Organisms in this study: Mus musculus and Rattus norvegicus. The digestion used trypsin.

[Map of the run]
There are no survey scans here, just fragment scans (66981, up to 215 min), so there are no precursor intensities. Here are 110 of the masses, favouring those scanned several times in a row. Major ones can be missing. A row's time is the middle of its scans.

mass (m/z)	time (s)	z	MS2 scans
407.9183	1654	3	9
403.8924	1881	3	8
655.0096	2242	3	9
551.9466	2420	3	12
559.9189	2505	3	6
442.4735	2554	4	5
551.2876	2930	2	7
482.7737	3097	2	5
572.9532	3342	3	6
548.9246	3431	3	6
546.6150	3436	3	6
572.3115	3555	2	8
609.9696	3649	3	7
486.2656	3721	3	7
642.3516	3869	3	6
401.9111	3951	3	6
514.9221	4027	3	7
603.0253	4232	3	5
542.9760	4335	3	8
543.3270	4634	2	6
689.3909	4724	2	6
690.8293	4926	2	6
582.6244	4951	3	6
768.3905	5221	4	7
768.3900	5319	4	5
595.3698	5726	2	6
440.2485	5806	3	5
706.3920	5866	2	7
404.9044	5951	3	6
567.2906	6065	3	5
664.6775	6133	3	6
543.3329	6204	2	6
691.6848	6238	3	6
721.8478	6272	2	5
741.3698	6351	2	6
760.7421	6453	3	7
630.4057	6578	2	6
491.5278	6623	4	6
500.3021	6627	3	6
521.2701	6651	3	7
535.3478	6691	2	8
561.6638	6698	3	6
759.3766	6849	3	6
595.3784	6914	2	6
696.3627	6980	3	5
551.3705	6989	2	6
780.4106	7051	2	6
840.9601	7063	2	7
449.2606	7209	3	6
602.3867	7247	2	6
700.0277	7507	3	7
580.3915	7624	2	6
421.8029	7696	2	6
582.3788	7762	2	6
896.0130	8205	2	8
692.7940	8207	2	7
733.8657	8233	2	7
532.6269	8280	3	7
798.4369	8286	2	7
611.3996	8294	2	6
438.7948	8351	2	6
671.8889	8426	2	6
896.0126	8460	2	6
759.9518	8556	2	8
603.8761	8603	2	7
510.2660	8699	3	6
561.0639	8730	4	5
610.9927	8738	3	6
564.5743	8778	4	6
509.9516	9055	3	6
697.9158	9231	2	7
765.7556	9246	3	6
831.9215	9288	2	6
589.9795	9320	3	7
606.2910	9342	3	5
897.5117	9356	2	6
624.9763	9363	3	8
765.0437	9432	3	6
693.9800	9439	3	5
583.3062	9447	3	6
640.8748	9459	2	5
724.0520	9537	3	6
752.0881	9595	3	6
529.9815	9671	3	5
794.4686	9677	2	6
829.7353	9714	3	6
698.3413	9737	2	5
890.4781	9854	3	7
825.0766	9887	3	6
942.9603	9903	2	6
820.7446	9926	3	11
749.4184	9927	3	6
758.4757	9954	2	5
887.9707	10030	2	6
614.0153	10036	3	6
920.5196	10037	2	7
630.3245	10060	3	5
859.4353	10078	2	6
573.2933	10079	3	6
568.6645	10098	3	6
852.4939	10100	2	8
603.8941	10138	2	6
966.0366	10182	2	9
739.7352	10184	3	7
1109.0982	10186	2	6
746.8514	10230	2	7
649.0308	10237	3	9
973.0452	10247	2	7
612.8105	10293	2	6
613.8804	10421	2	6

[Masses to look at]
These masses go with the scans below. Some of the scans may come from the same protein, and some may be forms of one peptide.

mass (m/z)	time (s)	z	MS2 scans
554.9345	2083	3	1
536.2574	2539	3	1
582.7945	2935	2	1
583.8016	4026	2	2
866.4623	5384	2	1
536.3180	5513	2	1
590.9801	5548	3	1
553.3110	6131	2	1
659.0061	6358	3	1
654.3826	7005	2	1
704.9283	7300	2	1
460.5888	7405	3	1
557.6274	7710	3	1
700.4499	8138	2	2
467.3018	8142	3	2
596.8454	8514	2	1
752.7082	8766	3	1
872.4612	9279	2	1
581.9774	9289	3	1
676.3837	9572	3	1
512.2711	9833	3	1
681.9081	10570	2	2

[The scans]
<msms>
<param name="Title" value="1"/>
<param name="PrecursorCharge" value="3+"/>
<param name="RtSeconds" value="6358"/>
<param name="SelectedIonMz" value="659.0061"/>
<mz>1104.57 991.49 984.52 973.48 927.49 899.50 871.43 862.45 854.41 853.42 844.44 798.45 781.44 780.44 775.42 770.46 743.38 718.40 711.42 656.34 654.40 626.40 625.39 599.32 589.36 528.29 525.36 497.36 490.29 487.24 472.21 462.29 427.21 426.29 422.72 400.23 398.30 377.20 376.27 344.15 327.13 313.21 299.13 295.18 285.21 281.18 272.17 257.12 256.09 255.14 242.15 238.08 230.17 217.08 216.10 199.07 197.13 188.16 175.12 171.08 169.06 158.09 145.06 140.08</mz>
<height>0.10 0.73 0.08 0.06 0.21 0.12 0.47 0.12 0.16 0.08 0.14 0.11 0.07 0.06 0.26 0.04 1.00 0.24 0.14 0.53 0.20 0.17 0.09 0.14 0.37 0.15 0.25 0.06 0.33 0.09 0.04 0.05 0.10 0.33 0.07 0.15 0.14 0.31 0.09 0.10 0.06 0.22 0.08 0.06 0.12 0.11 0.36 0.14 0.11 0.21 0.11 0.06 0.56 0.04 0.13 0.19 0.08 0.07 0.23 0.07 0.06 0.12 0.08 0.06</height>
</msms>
Candidates:
#1 (+229.16)-M(+15.99)LVEGSELQSGAQQPR [99%]
Source protein: Thymidylate synthase (Tyms, P45352, Rattus norvegicus)
Fragment matches: {"GS internal": 145.06, "y1-17": 158.09, "y1": 175.12, "SE-18 internal": 199.07, "QS internal": 216.10, "SE internal": 217.08, "cleaved tag": 230.17, "LQ internal": 242.15, "y2-17": 255.14, "QQ internal": 257.12, "y2": 272.17, "QSGA internal": 344.15, "b1": 377.20, "y3": 400.23, "b2-64": 426.29, "y8-18(2+)": 427.21, "a2": 462.29, "b2": 490.29, "b3-64": 525.36, "y4": 528.29, "b3": 589.36, "y5": 599.32, "b4-64": 654.40, "y6": 656.34, "b5-64": 711.42, "b4": 718.40, "y7": 743.38, "b5": 775.42, "b6-64": 798.45, "b6-18": 844.44, "y8-18": 853.42, "y8-17": 854.41, "b6": 862.45, "y8": 871.43, "b7-64": 927.49, "b7-18": 973.48, "y9": 984.52, "b7": 991.49, "b8": 1104.57}

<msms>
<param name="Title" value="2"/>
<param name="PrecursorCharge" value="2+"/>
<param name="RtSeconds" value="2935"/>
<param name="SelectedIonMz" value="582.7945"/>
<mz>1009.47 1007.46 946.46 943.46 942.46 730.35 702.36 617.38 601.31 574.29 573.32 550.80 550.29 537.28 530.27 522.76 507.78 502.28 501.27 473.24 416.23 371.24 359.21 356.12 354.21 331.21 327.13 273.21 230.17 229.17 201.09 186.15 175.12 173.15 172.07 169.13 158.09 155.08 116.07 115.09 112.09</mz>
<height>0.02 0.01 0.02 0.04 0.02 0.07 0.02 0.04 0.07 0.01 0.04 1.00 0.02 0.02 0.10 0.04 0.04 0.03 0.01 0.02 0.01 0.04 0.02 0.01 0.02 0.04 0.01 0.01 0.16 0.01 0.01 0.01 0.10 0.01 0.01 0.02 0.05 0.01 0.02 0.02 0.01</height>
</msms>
Candidates:
#1 (+229.16)-EGNAEM(+15.99)IR [99%]
Source protein: LisH domain-containing protein ARMC9 (Armc9, A1A5P5, Rattus norvegicus)
Fragment matches: {"immonium R-17": 112.09, "y1-17": 158.09, "y1": 175.12, "cleaved tag": 230.17, "a1": 331.21, "b1": 359.21, "y3-64": 371.24, "b2": 416.23, "a3": 502.28, "b3": 530.27, "prec-64(2+)": 550.80, "a4": 573.32, "b4": 601.31, "a5": 702.36, "b5": 730.35}

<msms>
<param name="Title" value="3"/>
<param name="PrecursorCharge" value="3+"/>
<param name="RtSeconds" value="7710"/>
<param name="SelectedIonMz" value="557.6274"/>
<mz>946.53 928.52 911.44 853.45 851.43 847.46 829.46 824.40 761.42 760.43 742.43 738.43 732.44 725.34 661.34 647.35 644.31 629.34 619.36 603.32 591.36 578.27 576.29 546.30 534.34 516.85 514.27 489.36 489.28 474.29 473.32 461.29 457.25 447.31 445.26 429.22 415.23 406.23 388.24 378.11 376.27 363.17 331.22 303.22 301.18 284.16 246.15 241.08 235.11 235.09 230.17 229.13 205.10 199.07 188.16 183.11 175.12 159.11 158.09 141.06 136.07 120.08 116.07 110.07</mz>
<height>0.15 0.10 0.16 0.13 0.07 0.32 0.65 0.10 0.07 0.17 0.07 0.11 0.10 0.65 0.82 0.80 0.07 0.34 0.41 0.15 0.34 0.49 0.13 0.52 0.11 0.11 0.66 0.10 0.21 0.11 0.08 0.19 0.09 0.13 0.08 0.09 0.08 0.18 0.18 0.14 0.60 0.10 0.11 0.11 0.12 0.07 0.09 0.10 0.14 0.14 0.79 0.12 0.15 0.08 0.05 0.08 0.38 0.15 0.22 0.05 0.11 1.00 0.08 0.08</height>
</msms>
Candidates:
#1 (+229.16)-TGTGTLSVFGM(+15.99)QAR [99%]
Source protein: Thymidylate synthase (Tyms, P45352, Rattus norvegicus)
Fragment matches: {"immonium F": 120.08, "y1-17": 158.09, "y1": 175.12, "FG internal": 205.10, "y2-17": 229.13, "cleaved tag": 230.17, "y2": 246.15, "a1": 303.22, "b1": 331.22, "y6(2+)": 363.17, "b2": 388.24, "y4-64": 457.25, "a3": 461.29, "b3": 489.28, "y5-64": 514.27, "b4": 546.30, "y5": 578.27, "a5": 619.36, "b5-18": 629.34, "b5": 647.35, "y6-64": 661.34, "y6": 725.34, "a6": 732.44, "b6-18": 742.43, "b6": 760.43, "y7": 824.40, "b7-18": 829.46, "b7": 847.46, "y8": 911.44, "b8-18": 928.52, "b8": 946.53}

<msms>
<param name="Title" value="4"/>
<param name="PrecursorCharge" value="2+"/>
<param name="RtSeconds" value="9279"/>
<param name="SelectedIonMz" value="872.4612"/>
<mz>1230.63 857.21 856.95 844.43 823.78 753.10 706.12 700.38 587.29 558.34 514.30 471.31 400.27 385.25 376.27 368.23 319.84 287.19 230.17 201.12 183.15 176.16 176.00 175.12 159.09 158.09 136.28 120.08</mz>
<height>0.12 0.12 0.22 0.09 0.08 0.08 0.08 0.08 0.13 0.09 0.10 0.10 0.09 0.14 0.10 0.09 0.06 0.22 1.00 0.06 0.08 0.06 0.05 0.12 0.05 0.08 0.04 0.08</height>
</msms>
Candidates:
#1 (+229.16)-GLASVQWSGDEPLR [99%]
Source protein: LisH domain-containing protein ARMC9 (Armc9, A1A5P5, Rattus norvegicus)
Fragment matches: {"y1-17": 158.09, "immonium W": 159.09, "y1": 175.12, "cleaved tag": 230.17, "b1": 287.19, "y3-17": 368.23, "y3": 385.25, "b2": 400.27, "b3": 471.31, "y4": 514.30, "b4": 558.34, "b10": 1230.63}

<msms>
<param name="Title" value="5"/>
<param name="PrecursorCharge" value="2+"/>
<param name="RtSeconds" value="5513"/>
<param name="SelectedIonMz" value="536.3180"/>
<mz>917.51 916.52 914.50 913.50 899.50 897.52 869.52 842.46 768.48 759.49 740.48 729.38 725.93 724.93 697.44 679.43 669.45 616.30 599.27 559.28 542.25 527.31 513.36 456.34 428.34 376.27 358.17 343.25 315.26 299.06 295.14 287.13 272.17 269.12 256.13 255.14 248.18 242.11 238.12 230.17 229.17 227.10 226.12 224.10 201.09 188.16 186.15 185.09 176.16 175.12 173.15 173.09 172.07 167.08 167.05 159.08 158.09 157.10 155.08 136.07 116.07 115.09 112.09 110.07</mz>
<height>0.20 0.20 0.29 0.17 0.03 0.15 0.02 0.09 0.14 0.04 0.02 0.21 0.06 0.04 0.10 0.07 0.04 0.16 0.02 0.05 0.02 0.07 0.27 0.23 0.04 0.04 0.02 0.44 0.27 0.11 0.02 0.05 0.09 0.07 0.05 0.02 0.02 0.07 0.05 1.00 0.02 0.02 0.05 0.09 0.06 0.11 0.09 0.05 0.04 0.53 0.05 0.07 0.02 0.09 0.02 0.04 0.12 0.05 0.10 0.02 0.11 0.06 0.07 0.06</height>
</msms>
Candidates:
#1 (+229.16)-LLGPSAER [99%]
Source protein: Intersectin 2 (Itsn2, A0A8I6A8K6, Rattus norvegicus)
Fragment matches: {"immonium R-17": 112.09, "GP internal": 155.08, "PS-28 internal": 157.10, "y1-17": 158.09, "SA internal": 159.08, "PS-18 internal": 167.08, "AE-28 internal": 173.09, "y1": 175.12, "PS internal": 185.09, "AE internal": 201.09, "GPS-18 internal": 224.10, "cleaved tag": 230.17, "PSA-18 internal": 238.12, "GPS internal": 242.11, "PSA internal": 256.13, "y2-17": 287.13, "a1": 315.26, "b1": 343.25, "y3-17": 358.17, "a2": 428.34, "b2": 456.34, "b3": 513.36, "prec-18(2+)": 527.31, "y5-17": 542.25, "y5": 559.28, "y6-17": 599.27, "y6": 616.30, "a5": 669.45, "b5-18": 679.43, "b5": 697.44, "y7": 729.38, "a6": 740.48, "b6": 768.48, "a7": 869.52, "b7": 897.52}

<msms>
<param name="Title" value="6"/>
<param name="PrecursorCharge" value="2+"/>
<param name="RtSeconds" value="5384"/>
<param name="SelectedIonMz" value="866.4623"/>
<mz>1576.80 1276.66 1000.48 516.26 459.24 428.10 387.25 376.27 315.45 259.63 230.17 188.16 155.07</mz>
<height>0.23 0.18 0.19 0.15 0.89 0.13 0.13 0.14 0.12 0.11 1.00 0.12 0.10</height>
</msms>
Candidates:
#1 (+229.16)-GGDGQINEQVEK(+229.16) [85%]
#2 something unlisted [15%]
Source protein: Peroxisomal membrane protein PEX14 (Pex14, Q642G4, Rattus norvegicus)
Fragment matches: {"cleaved tag": 230.17, "y1": 376.27, "b3": 459.24, "b4": 516.26, "b8": 1000.48}

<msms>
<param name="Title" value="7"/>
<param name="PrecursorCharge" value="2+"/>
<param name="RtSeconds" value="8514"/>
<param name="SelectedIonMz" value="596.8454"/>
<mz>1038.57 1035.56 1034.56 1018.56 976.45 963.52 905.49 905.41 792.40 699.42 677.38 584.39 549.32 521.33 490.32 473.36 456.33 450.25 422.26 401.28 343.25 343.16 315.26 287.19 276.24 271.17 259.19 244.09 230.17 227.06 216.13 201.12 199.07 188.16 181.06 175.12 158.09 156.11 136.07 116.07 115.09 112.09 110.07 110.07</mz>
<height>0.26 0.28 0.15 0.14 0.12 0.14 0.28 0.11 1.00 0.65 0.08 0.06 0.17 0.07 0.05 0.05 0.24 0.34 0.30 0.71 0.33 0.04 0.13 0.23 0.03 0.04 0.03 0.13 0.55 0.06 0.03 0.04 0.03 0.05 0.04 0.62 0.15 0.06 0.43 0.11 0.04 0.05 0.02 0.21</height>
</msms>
Candidates:
#1 (+229.16)-GYVQDLLR [99%]
Source protein: SWI/SNF-related matrix-associated actin-dependent regulator of chromatin subfamily D member 3 (Smarcd3, Q6P9Z1, Mus musculus)
Fragment matches: {"immonium R-17": 112.09, "immonium Y": 136.07, "y1-17": 158.09, "y1": 175.12, "cleaved tag": 230.17, "QD internal": 244.09, "a1": 259.19, "y2-17": 271.17, "b1": 287.19, "VQD internal": 343.16, "y3": 401.28, "a2": 422.26, "b2": 450.25, "a3": 521.33, "b3": 549.32, "b4": 677.38, "b5": 792.40, "b6": 905.49, "b7": 1018.56}

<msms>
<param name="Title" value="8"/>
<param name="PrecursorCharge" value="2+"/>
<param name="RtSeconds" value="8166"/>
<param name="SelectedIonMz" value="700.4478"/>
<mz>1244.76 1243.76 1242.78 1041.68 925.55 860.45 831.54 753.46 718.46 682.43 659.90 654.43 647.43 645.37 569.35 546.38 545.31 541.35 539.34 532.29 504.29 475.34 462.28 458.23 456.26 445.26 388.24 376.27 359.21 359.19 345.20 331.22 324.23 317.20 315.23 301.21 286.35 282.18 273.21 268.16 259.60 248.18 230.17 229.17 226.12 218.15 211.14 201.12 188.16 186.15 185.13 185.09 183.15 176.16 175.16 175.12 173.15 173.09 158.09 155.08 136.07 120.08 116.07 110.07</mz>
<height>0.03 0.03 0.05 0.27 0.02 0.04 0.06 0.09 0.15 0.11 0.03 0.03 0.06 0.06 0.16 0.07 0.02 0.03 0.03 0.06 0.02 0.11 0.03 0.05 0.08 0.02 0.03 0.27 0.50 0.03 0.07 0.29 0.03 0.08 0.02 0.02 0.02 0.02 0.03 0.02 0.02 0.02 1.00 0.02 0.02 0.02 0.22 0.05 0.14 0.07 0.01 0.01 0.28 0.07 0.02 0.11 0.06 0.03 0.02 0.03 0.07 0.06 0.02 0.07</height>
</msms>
Candidates:
#1 (+229.16)-EPLIATAVK(+229.16) [99%]
Source protein: Peroxisomal membrane protein PEX14 (Pex14, Q642G4, Rattus norvegicus)
Fragment matches: {"AT-18 internal": 155.08, "AT internal": 173.09, "PL-28 internal": 183.15, "IA internal": 185.13, "PL internal": 211.14, "cleaved tag": 230.17, "PLI internal": 324.23, "a1": 331.22, "b1": 359.21, "y1": 376.27, "b2": 456.26, "y2": 475.34, "a3": 541.35, "y3": 546.38, "b3": 569.35, "y4": 647.43, "a4": 654.43, "b4": 682.43, "y5": 718.46, "b5": 753.46, "y6": 831.54, "b7": 925.55, "y8": 1041.68}

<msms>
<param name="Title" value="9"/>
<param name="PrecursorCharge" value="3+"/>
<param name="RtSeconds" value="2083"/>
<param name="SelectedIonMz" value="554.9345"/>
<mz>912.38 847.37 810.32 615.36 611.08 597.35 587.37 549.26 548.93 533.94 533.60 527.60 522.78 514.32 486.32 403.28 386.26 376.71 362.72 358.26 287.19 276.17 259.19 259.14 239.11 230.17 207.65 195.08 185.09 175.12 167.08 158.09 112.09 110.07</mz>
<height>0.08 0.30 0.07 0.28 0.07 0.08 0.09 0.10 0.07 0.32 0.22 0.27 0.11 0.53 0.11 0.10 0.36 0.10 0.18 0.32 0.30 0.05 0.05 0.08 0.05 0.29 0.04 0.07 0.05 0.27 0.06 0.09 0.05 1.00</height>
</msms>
Candidates:
#1 (+229.16)-GVQTHTEEEM(+15.99)TR [99%]
Source protein: Follistatin-related protein 1 (Fstl1, Q62632, Rattus norvegicus)
Fragment matches: {"immonium H": 110.07, "immonium R-17": 112.09, "y1-17": 158.09, "y1": 175.12, "cleaved tag": 230.17, "TH internal": 239.11, "y2-17": 259.14, "a1": 259.19, "y2": 276.17, "b1": 287.19, "a2": 358.26, "b5(2+)": 376.71, "b2": 386.26, "a3": 486.32, "b3": 514.32, "prec-64(3+)": 533.60, "prec-64(3+) 13C": 533.94, "prec-18(3+)": 548.93, "prec-18(3+) 13C": 549.26, "a4": 587.37, "b4-18": 597.35, "b4": 615.36, "y6": 810.32, "y7-64": 847.37}

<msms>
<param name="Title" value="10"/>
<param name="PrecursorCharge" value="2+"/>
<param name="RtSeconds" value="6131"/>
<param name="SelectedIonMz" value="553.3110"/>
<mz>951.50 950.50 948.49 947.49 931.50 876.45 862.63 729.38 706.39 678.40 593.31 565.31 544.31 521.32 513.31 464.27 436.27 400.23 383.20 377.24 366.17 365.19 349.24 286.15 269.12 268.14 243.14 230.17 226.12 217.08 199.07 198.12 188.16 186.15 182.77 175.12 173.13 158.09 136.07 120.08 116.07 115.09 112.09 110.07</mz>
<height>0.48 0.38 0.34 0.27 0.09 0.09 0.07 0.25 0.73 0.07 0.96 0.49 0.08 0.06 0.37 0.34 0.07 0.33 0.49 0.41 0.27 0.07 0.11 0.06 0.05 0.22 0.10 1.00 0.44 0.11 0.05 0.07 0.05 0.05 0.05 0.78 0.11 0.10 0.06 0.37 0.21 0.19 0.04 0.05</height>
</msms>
Candidates:
#1 (+229.16)-FSEIPQR [99%]
Source protein: SWI/SNF-related matrix-associated actin-dependent regulator of chromatin subfamily D member 3 (Smarcd3, Q6P9Z1, Mus musculus) (or a close relative)
Fragment matches: {"immonium R-17": 112.09, "immonium F": 120.08, "y1-17": 158.09, "y1": 175.12, "PQ-28 internal": 198.12, "SE-18 internal": 199.07, "SE internal": 217.08, "PQ internal": 226.12, "cleaved tag": 230.17, "y2-17": 286.15, "a1": 349.24, "b1": 377.24, "y3-17": 383.20, "y3": 400.23, "a2": 436.27, "b2": 464.27, "y4": 513.31, "prec-18(2+)": 544.31, "a3": 565.31, "b3": 593.31, "a4": 678.40, "b4": 706.39, "y6": 729.38, "b6": 931.50}

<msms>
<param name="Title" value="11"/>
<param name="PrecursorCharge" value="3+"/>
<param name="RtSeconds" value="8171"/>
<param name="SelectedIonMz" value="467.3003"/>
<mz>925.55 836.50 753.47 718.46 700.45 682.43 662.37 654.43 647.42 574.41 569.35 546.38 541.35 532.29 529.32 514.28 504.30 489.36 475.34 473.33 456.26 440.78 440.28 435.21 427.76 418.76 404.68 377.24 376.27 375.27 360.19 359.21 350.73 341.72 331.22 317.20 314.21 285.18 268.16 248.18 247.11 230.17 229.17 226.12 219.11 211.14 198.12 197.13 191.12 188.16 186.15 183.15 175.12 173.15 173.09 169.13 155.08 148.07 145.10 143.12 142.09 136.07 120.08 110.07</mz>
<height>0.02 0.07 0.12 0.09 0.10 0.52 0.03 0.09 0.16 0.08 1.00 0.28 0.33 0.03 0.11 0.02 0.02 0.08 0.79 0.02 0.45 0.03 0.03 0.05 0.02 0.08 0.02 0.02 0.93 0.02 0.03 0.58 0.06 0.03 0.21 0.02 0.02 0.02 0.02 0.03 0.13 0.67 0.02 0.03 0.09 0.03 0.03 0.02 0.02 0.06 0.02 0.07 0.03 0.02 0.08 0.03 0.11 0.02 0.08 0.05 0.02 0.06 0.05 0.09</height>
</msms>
Same neutral mass as scan 8, at another charge and at about the same time. Shared peaks include that scan's b4, b5, b7, y1, y2, y3, y4 and y5.
Candidates:
#1 (+229.16)-EPLIATAVK(+229.16) [99%]
Source protein: Peroxisomal membrane protein PEX14 (Pex14, Q642G4, Rattus norvegicus)
Fragment matches: {"AT-28 internal": 145.10, "AT-18 internal": 155.08, "AT internal": 173.09, "PL-28 internal": 183.15, "PL internal": 211.14, "cleaved tag": 230.17, "a1": 331.22, "y5-18(2+)": 350.73, "b1": 359.21, "y1": 376.27, "b2": 456.26, "y2": 475.34, "a3": 541.35, "y3": 546.38, "b3": 569.35, "y4": 647.42, "a4": 654.43, "b4": 682.43, "y5-18": 700.45, "y5": 718.46, "b5": 753.47, "b6-18": 836.50, "b7": 925.55}

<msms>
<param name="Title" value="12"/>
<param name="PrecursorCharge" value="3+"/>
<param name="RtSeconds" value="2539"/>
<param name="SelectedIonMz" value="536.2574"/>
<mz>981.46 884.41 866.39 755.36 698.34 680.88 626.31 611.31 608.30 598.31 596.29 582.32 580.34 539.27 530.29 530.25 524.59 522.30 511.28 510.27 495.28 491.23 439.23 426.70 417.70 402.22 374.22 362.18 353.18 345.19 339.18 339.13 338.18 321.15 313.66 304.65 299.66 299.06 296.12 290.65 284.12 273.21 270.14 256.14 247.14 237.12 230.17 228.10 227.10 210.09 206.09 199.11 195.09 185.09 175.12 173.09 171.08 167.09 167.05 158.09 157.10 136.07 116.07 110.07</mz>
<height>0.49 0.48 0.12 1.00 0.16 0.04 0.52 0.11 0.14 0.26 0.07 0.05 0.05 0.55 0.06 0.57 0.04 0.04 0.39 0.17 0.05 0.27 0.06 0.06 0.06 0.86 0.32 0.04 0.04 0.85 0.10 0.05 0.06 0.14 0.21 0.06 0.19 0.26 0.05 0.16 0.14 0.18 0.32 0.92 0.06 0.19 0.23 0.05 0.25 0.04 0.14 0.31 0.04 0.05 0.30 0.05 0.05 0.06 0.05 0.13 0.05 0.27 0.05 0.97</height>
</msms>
Candidates:
#1 (+229.16)-DGHSPEGSTATYR [99%]
Source protein: Peroxisomal membrane protein PEX14 (Pex14, Q642G4, Rattus norvegicus)
Fragment matches: {"immonium H": 110.07, "immonium Y": 136.07, "SP-28 internal": 157.10, "y1-17": 158.09, "GH-28 internal": 167.09, "TA internal": 173.09, "y1": 175.12, "SP internal": 185.09, "GH internal": 195.09, "PE-28 internal": 199.11, "PE internal": 227.10, "cleaved tag": 230.17, "b3(2+)": 270.14, "PEG internal": 284.12, "b4-18(2+)": 304.65, "b4(2+)": 313.66, "y2-17": 321.15, "y2": 338.18, "b1": 345.19, "b5-18(2+)": 353.18, "b5(2+)": 362.18, "a2": 374.22, "b2": 402.22, "b6-18(2+)": 417.70, "b6(2+)": 426.70, "y3": 439.23, "y9(2+)": 491.23, "y4": 510.27, "a3": 511.28, "prec-18(3+)": 530.25, "b3": 539.27, "a4": 598.31, "b4-18": 608.30, "y5": 611.31, "b4": 626.31, "y6": 698.34, "y7": 755.36, "y8-18": 866.39, "y8": 884.41, "y9": 981.46}

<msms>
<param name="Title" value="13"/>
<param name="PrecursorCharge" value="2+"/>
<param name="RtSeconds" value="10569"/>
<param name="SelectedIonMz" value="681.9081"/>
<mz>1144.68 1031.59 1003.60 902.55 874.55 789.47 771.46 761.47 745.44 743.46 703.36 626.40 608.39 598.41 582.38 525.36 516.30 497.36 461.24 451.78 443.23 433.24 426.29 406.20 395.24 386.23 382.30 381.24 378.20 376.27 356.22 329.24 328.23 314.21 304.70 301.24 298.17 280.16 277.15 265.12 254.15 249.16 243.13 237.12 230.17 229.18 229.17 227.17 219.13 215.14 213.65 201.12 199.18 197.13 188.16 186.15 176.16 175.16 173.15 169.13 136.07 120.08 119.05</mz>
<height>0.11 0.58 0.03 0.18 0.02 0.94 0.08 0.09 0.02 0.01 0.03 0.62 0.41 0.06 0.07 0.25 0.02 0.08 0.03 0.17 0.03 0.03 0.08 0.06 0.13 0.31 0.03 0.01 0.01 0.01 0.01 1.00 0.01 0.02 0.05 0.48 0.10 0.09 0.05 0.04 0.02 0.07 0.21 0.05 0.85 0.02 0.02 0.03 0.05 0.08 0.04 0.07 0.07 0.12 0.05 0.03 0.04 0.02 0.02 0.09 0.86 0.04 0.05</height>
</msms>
Candidates:
#1 (+229.16)-VPVTYLELLS [99%]
Source protein: Endophilin-B2 (Sh3glb2, Q5PPJ9, Rattus norvegicus)
Fragment matches: {"immonium Y": 136.07, "PV-28 internal": 169.13, "PV internal": 197.13, "LL-28 internal": 199.18, "y2-18": 201.12, "LE-28 internal": 215.14, "y2": 219.13, "LL internal": 227.17, "cleaved tag": 230.17, "TY-28 internal": 237.12, "LE internal": 243.13, "YL-28 internal": 249.16, "TY internal": 265.12, "YL internal": 277.15, "PVT-18 internal": 280.16, "PVT internal": 298.17, "a1": 301.24, "y3-18": 314.21, "b1": 329.24, "LEL internal": 356.22, "TYL internal": 378.20, "YLE internal": 406.20, "b2": 426.29, "PVTY internal": 461.24, "a3": 497.36, "b3": 525.36, "a4": 598.41, "b4-18": 608.39, "b4": 626.40, "PVTYLE internal": 703.36, "a5": 761.47, "b5-18": 771.46, "b5": 789.47, "a6": 874.55, "b6": 902.55, "a7": 1003.60, "b7": 1031.59, "b8": 1144.68}

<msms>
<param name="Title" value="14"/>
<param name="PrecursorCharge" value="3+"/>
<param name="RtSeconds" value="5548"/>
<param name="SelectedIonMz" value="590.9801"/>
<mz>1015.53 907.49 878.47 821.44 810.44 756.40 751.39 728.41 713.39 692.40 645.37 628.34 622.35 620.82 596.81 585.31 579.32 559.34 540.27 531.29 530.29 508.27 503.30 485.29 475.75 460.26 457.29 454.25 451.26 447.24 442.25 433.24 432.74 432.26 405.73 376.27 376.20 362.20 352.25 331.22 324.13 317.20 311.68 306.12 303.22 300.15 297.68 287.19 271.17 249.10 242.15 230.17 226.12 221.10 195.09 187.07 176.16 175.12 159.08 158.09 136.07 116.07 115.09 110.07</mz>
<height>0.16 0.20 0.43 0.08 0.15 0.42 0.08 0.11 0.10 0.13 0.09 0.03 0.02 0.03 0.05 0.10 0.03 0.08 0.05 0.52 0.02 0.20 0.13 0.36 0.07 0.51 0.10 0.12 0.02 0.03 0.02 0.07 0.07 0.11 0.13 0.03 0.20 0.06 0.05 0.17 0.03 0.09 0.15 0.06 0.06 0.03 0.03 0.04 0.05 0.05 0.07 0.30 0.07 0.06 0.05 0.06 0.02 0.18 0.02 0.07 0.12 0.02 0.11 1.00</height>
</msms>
Candidates:
#1 (+229.16)-TEAPQHGELQYLR [99%]
Source protein: Thymidylate synthase (Tyms, P45352, Rattus norvegicus)
Fragment matches: {"immonium H": 110.07, "immonium Y": 136.07, "y1-17": 158.09, "GE-28 internal": 159.08, "y1": 175.12, "GE internal": 187.07, "HG internal": 195.09, "PQ internal": 226.12, "cleaved tag": 230.17, "LQ internal": 242.15, "y2-17": 271.17, "GEL internal": 300.15, "a1": 303.22, "HGE-18 internal": 306.12, "HGE internal": 324.13, "b1": 331.22, "a2": 432.26, "b2-18": 442.25, "b6(2+)": 447.24, "y3": 451.26, "b2": 460.26, "b7(2+)": 475.75, "a3": 503.30, "y8(2+)": 508.27, "b3": 531.29, "b8(2+)": 540.27, "y4": 579.32, "prec-17(3+)": 585.31, "b9(2+)": 596.81, "y10(2+)": 620.82, "b4": 628.34, "y5": 692.40, "a5": 728.41, "b5": 756.40, "y6": 821.44, "y7": 878.47, "y8": 1015.53}

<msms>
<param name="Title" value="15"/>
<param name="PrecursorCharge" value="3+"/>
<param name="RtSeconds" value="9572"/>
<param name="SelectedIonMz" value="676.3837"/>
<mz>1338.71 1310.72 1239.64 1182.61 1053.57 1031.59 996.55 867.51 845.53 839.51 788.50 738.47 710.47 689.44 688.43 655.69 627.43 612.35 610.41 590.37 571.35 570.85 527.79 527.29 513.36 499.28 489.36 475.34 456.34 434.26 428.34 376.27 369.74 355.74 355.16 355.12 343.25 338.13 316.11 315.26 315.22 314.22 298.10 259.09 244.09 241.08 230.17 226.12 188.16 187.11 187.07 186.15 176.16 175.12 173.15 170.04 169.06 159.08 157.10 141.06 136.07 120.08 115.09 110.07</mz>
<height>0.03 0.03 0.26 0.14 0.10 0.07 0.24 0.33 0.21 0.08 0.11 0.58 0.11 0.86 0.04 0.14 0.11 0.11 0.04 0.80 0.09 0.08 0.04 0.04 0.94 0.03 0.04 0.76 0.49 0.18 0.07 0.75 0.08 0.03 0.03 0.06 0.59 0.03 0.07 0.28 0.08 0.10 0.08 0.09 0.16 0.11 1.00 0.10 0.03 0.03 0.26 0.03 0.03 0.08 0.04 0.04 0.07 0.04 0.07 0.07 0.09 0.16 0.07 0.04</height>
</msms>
Candidates:
#1 (+229.16)-LLGPQEEGEGVVDVK(+229.16) [99%]
Source protein: Peroxisomal membrane protein PEX14 (Pex14, Q642G4, Rattus norvegicus)
Fragment matches: {"GV internal": 157.10, "EG-28 internal": 159.08, "EG-18 internal": 169.06, "EG internal": 187.07, "PQ internal": 226.12, "cleaved tag": 230.17, "EE-18 internal": 241.08, "GEG internal": 244.09, "EE internal": 259.09, "EEG-18 internal": 298.10, "a1": 315.26, "EEG internal": 316.11, "b1": 343.25, "PQE internal": 355.16, "y1": 376.27, "a2": 428.34, "b2": 456.34, "y2": 475.34, "b3": 513.36, "y3": 590.37, "b4": 610.41, "y4": 689.44, "a5": 710.47, "b5": 738.47, "y5": 788.50, "a6": 839.51, "y6": 845.53, "b6": 867.51, "b7": 996.55, "y8": 1031.59, "b8": 1053.57, "b9": 1182.61, "b10": 1239.64, "b11": 1338.71}

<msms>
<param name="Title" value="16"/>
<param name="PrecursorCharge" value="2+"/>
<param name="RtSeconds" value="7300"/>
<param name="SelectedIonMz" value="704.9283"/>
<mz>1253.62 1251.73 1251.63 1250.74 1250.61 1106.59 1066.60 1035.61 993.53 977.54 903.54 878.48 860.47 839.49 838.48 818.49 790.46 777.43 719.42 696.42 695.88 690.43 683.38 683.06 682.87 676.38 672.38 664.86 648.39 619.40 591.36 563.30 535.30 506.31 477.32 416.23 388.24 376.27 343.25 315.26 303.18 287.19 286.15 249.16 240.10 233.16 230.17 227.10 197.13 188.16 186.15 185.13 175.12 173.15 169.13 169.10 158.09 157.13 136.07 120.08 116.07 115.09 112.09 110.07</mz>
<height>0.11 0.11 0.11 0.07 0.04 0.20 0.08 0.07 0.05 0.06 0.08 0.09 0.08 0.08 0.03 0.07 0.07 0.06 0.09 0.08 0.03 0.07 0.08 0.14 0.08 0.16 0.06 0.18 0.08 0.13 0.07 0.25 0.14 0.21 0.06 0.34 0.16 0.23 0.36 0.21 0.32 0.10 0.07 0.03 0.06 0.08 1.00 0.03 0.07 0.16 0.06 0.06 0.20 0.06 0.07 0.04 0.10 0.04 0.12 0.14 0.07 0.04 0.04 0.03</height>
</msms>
Candidates:
#1 (+229.16)-LYLAQNTK(+229.16) [99%]
Source protein: LisH domain-containing protein ARMC9 (Armc9, A1A5P5, Rattus norvegicus)
Fragment matches: {"immonium Y": 136.07, "cleaved tag": 230.17, "a1": 315.26, "b1": 343.25, "y1": 376.27, "y2": 477.32, "b2": 506.31, "y3": 591.36, "b3": 619.40, "b4": 690.43, "prec-17(2+)": 696.42, "y4": 719.42, "y5": 790.46, "b5": 818.49, "y6": 903.54, "y7": 1066.60}

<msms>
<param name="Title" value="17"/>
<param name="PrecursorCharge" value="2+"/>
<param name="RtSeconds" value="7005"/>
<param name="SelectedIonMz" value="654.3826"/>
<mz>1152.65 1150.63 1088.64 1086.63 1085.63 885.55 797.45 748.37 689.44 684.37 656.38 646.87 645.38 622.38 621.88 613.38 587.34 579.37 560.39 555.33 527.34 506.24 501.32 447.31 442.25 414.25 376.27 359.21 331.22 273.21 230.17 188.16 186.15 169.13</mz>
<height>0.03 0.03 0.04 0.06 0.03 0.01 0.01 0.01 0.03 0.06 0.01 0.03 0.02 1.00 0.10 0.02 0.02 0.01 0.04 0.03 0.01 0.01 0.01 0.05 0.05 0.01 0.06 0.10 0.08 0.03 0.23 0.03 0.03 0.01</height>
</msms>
Candidates:
#1 (+229.16)-EM(+15.99)LELAK(+229.16) [60%]
#2 (+229.16)-EM(+15.99)LEALK(+229.16) [40%]
Source protein: 26S proteasome non-ATPase regulatory subunit 14 (Psmd14, O35593, Mus musculus), if the peptide is right
Fragment matches for the first candidate: {"cleaved tag": 230.17, "a1": 331.22, "b1": 359.21, "y1": 376.27, "b2-64": 442.25, "y2": 447.31, "b2": 506.24, "b3-64": 555.33, "y3": 560.39, "prec-64(2+)": 622.38, "prec-18(2+)": 645.38, "b4-64": 684.37, "y4": 689.44, "b4": 748.37, "b5-64": 797.45, "y6-64": 885.55}

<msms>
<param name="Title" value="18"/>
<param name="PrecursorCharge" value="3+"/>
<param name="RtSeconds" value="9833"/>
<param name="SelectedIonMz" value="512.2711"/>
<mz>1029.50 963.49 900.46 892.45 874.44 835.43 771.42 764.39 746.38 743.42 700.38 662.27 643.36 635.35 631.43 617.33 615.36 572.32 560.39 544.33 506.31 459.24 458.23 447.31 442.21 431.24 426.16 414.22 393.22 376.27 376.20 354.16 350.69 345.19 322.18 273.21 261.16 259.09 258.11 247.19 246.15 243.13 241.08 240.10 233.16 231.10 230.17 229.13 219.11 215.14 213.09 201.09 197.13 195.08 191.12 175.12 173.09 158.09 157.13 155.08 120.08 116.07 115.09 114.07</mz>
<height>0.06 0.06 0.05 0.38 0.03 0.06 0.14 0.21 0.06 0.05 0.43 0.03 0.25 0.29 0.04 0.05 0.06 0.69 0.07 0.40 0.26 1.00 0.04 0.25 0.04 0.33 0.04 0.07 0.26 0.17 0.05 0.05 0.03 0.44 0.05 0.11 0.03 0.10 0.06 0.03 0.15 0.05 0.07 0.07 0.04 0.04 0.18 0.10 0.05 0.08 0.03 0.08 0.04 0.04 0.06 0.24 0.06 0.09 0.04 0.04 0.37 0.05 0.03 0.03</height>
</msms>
Candidates:
#1 (+229.16)-DNLAENSEGK(+229.16) [50%]
#2 something unlisted [50%]
Source protein: C-type lectin domain family 11 member A (Clec11a, O88201, Rattus norvegicus), if the peptide is right
Fragment matches: {"AE-28 internal": 173.09, "AE internal": 201.09, "cleaved tag": 230.17, "b1": 345.19, "y1": 376.27, "a2": 431.24, "b2-17": 442.21, "b2": 459.24, "a3": 544.33, "b3": 572.32, "a4": 615.36, "b4": 643.36, "y5-17": 746.38, "y6-18": 874.44, "y6": 892.45, "y7": 963.49}

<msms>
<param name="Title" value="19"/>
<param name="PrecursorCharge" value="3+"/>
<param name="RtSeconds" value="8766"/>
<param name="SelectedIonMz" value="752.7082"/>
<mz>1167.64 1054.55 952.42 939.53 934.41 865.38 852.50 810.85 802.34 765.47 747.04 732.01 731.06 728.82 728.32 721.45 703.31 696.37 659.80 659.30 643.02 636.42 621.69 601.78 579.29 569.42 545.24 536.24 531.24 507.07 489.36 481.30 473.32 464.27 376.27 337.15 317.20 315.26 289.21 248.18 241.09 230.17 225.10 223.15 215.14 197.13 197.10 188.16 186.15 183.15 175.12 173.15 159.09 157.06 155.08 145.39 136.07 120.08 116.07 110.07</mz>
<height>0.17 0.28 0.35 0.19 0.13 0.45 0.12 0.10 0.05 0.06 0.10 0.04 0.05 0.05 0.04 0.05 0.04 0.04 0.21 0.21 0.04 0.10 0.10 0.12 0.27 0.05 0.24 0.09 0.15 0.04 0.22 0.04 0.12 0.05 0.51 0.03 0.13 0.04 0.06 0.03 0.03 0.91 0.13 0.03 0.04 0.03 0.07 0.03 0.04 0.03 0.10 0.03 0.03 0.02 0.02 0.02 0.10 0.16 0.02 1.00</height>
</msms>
Candidates:
#1 (+229.16)-SFDNGDSHLDSSEFLK(+229.16) [99%]
Source protein: Follistatin-related protein 1 (Fstl1, Q62632, Rattus norvegicus)
Fragment matches: {"immonium H": 110.07, "immonium F": 120.08, "SH-28 internal": 197.10, "SH internal": 225.10, "cleaved tag": 230.17, "a1": 289.21, "b1": 317.20, "y1": 376.27, "b2": 464.27, "y2": 489.36, "b8-18(2+)": 536.24, "b8(2+)": 545.24, "b3": 579.29, "b9(2+)": 601.78, "y3": 636.42, "b10(2+)": 659.30, "b10(2+) 13C": 659.80, "y10(2+)": 696.37, "prec-17(3+)": 747.04, "y4": 765.47, "b13-17(2+)": 802.34, "b13(2+)": 810.85, "y5": 852.50, "b6": 865.38, "b7-18": 934.41, "y6": 939.53, "b7": 952.42, "y7": 1054.55, "y8": 1167.64}

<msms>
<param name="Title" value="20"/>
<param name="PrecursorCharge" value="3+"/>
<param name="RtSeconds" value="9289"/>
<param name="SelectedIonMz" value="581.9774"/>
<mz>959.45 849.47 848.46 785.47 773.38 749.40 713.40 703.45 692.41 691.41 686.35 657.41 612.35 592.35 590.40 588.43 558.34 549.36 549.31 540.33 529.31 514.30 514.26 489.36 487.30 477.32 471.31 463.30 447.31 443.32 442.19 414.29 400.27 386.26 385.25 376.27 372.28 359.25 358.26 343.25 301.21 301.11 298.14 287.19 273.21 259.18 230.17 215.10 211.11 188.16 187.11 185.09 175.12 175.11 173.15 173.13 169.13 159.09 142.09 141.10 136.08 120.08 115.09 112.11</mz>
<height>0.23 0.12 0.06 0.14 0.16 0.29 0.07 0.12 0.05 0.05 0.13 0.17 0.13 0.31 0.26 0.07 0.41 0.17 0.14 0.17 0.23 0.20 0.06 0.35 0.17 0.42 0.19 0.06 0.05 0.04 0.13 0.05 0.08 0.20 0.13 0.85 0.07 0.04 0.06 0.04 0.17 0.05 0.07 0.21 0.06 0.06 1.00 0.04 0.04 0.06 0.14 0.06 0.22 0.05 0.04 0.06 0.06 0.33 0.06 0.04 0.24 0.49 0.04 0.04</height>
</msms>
The same neutral mass as scan 4, in a different charge state and at about the same time. The peaks in common include scan 4's b1, b2, b3, b4, y1, y3 and y4.
Candidates:
#1 (+229.16)-GLASVQWSGDEPLR [99%]
Source protein: LisH domain-containing protein ARMC9 (Armc9, A1A5P5, Rattus norvegicus)
Fragment matches: {"immonium W": 159.09, "y1": 175.12, "cleaved tag": 230.17, "b1": 287.19, "a2": 372.28, "y3": 385.25, "b2": 400.27, "a3": 443.32, "b3": 471.31, "y4": 514.30, "b4-18": 540.33, "b4": 558.34, "b5": 657.41, "y6": 686.35, "y7": 773.38, "b6": 785.47, "y8": 959.45}

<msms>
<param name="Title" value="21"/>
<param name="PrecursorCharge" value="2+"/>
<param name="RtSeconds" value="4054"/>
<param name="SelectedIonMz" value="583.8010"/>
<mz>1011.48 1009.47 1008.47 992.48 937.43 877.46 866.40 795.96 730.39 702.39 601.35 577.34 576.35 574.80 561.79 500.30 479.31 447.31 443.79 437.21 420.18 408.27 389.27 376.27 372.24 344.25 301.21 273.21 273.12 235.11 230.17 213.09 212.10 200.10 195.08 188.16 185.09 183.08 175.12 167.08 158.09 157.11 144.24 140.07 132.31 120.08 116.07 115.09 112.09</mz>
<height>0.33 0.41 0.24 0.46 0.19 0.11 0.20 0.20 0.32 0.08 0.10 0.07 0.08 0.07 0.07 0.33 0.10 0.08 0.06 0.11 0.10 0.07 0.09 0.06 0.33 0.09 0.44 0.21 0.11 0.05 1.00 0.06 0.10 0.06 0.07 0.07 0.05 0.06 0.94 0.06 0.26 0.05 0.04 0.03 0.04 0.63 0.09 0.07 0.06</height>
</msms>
Candidates:
#1 (+229.16)-AAQTEFDR [99%]
Source protein: Endophilin-B2 (Sh3glb2, Q5PPJ9, Rattus norvegicus)
Fragment matches: {"immonium R-17": 112.09, "immonium F": 120.08, "y1-18": 157.11, "y1-17": 158.09, "y1": 175.12, "AQ internal": 200.10, "cleaved tag": 230.17, "y2-17": 273.12, "a1": 273.21, "b1": 301.21, "a2": 344.25, "b2": 372.24, "y3-17": 420.18, "y3": 437.21, "b3": 500.30, "prec-18(2+)": 574.80, "b4": 601.35, "a5": 702.39, "b5": 730.39, "y7": 866.40, "b6": 877.46, "b7": 992.48}

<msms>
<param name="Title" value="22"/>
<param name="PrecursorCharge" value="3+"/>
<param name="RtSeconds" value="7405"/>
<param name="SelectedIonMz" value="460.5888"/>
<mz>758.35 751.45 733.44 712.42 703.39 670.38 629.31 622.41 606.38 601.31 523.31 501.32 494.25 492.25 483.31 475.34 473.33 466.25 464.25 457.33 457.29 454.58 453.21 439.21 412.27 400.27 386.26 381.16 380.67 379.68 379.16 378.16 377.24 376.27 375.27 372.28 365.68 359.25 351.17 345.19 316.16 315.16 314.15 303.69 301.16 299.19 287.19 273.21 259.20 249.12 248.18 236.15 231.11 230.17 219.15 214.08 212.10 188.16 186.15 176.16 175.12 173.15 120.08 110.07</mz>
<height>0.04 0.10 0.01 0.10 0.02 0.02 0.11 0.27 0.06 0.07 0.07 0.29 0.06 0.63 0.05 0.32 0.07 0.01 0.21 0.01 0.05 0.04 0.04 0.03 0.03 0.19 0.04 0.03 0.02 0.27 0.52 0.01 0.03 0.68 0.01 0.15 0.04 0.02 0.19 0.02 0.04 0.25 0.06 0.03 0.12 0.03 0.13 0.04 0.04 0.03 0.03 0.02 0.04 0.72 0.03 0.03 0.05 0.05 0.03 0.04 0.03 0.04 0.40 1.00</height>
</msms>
Candidates:
#1 (+229.16)-C(+45.99)LHEFVK(+229.16) [99%]
Source protein: Endophilin-B2 (Sh3glb2, Q5PPJ9, Rattus norvegicus)
Fragment matches: {"immonium H": 110.07, "immonium F": 120.08, "cleaved tag": 230.17, "b3(2+)": 315.16, "a1": 351.17, "y1-17": 359.25, "y1": 376.27, "b1": 379.16, "b4(2+)": 379.68, "b5(2+)": 453.21, "prec-18(3+)": 454.58, "y2-18": 457.33, "a2": 464.25, "y2": 475.34, "b2": 492.25, "a3": 601.31, "y3": 622.41, "b3": 629.31, "y4-18": 733.44, "y4": 751.45, "b4": 758.35}

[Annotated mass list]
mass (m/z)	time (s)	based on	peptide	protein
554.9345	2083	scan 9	(+229.16)-GVQTHTEEEM(+15.99)TR	Fstl1
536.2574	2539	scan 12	(+229.16)-DGHSPEGSTATYR	Pex14
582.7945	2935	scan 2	(+229.16)-EGNAEM(+15.99)IR	Armc9
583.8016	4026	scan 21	(+229.16)-AAQTEFDR	Sh3glb2
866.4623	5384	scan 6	(+229.16)-GGDGQINEQVEK(+229.16)	Pex14
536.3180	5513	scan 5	(+229.16)-LLGPSAER	Itsn2
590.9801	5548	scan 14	(+229.16)-TEAPQHGELQYLR	Tyms
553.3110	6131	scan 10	(+229.16)-FSEIPQR	Smarcd3 (or a close relative)
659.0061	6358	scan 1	(+229.16)-M(+15.99)LVEGSELQSGAQQPR	Tyms
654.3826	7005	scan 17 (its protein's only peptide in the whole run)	(+229.16)-EM(+15.99)LELAK(+229.16) (uncertain)	Psmd14, if the peptide is right (rests on one peptide)
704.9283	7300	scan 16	(+229.16)-LYLAQNTK(+229.16)	Armc9
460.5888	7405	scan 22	(+229.16)-C(+45.99)LHEFVK(+229.16)	Sh3glb2
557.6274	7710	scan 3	(+229.16)-TGTGTLSVFGM(+15.99)QAR	Tyms
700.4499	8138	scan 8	(+229.16)-EPLIATAVK(+229.16)	Pex14
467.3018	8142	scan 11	(+229.16)-EPLIATAVK(+229.16)	Pex14
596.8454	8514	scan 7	(+229.16)-GYVQDLLR	Smarcd3
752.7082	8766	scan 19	(+229.16)-SFDNGDSHLDSSEFLK(+229.16)	Fstl1
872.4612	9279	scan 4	(+229.16)-GLASVQWSGDEPLR	Armc9
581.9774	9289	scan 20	(+229.16)-GLASVQWSGDEPLR	Armc9
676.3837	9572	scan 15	(+229.16)-LLGPQEEGEGVVDVK(+229.16)	Pex14
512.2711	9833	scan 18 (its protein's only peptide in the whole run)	(+229.16)-DNLAENSEGK(+229.16) (only a guess)	Clec11a, if the peptide is right (rests on one peptide)
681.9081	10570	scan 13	(+229.16)-VPVTYLELLS	Sh3glb2

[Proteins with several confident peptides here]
- Scans 1, 3 and 14: 3 peptides of Thymidylate synthase (Tyms, P45352, Rattus norvegicus). These scans cover residues 1-29 and 45-58 of its 307 residues.
- Scans 2, 4, 16 and 20: 3 peptides of LisH domain-containing protein ARMC9 (Armc9, A1A5P5, Rattus norvegicus). These scans cover residues 407-414, 555-562 and 639-652 of its 730 residues.
- Scans 6, 8, 11, 12 and 15: 4 peptides of Peroxisomal membrane protein PEX14 (Pex14, Q642G4, Rattus norvegicus). These scans cover residues 26-34, 279-306 and 351-362 of its 376 residues.
- Scans 7 and 10: 2 peptides of SWI/SNF-related matrix-associated actin-dependent regulator of chromatin subfamily D member 3 (Smarcd3, Q6P9Z1, Mus musculus). These scans cover residues 322-328 and 418-425 of its 483 residues. 1 of the peptides could also come from a close relative.
- Scans 9 and 19: 2 peptides of Follistatin-related protein 1 (Fstl1, Q62632, Rattus norvegicus). These scans cover residues 153-168 and 272-283 of its 306 residues.
- Scans 13, 21 and 22: 3 peptides of Endophilin-B2 (Sh3glb2, Q5PPJ9, Rattus norvegicus). These scans cover residues 227-234, 256-262 and 395-404 of its 404 residues.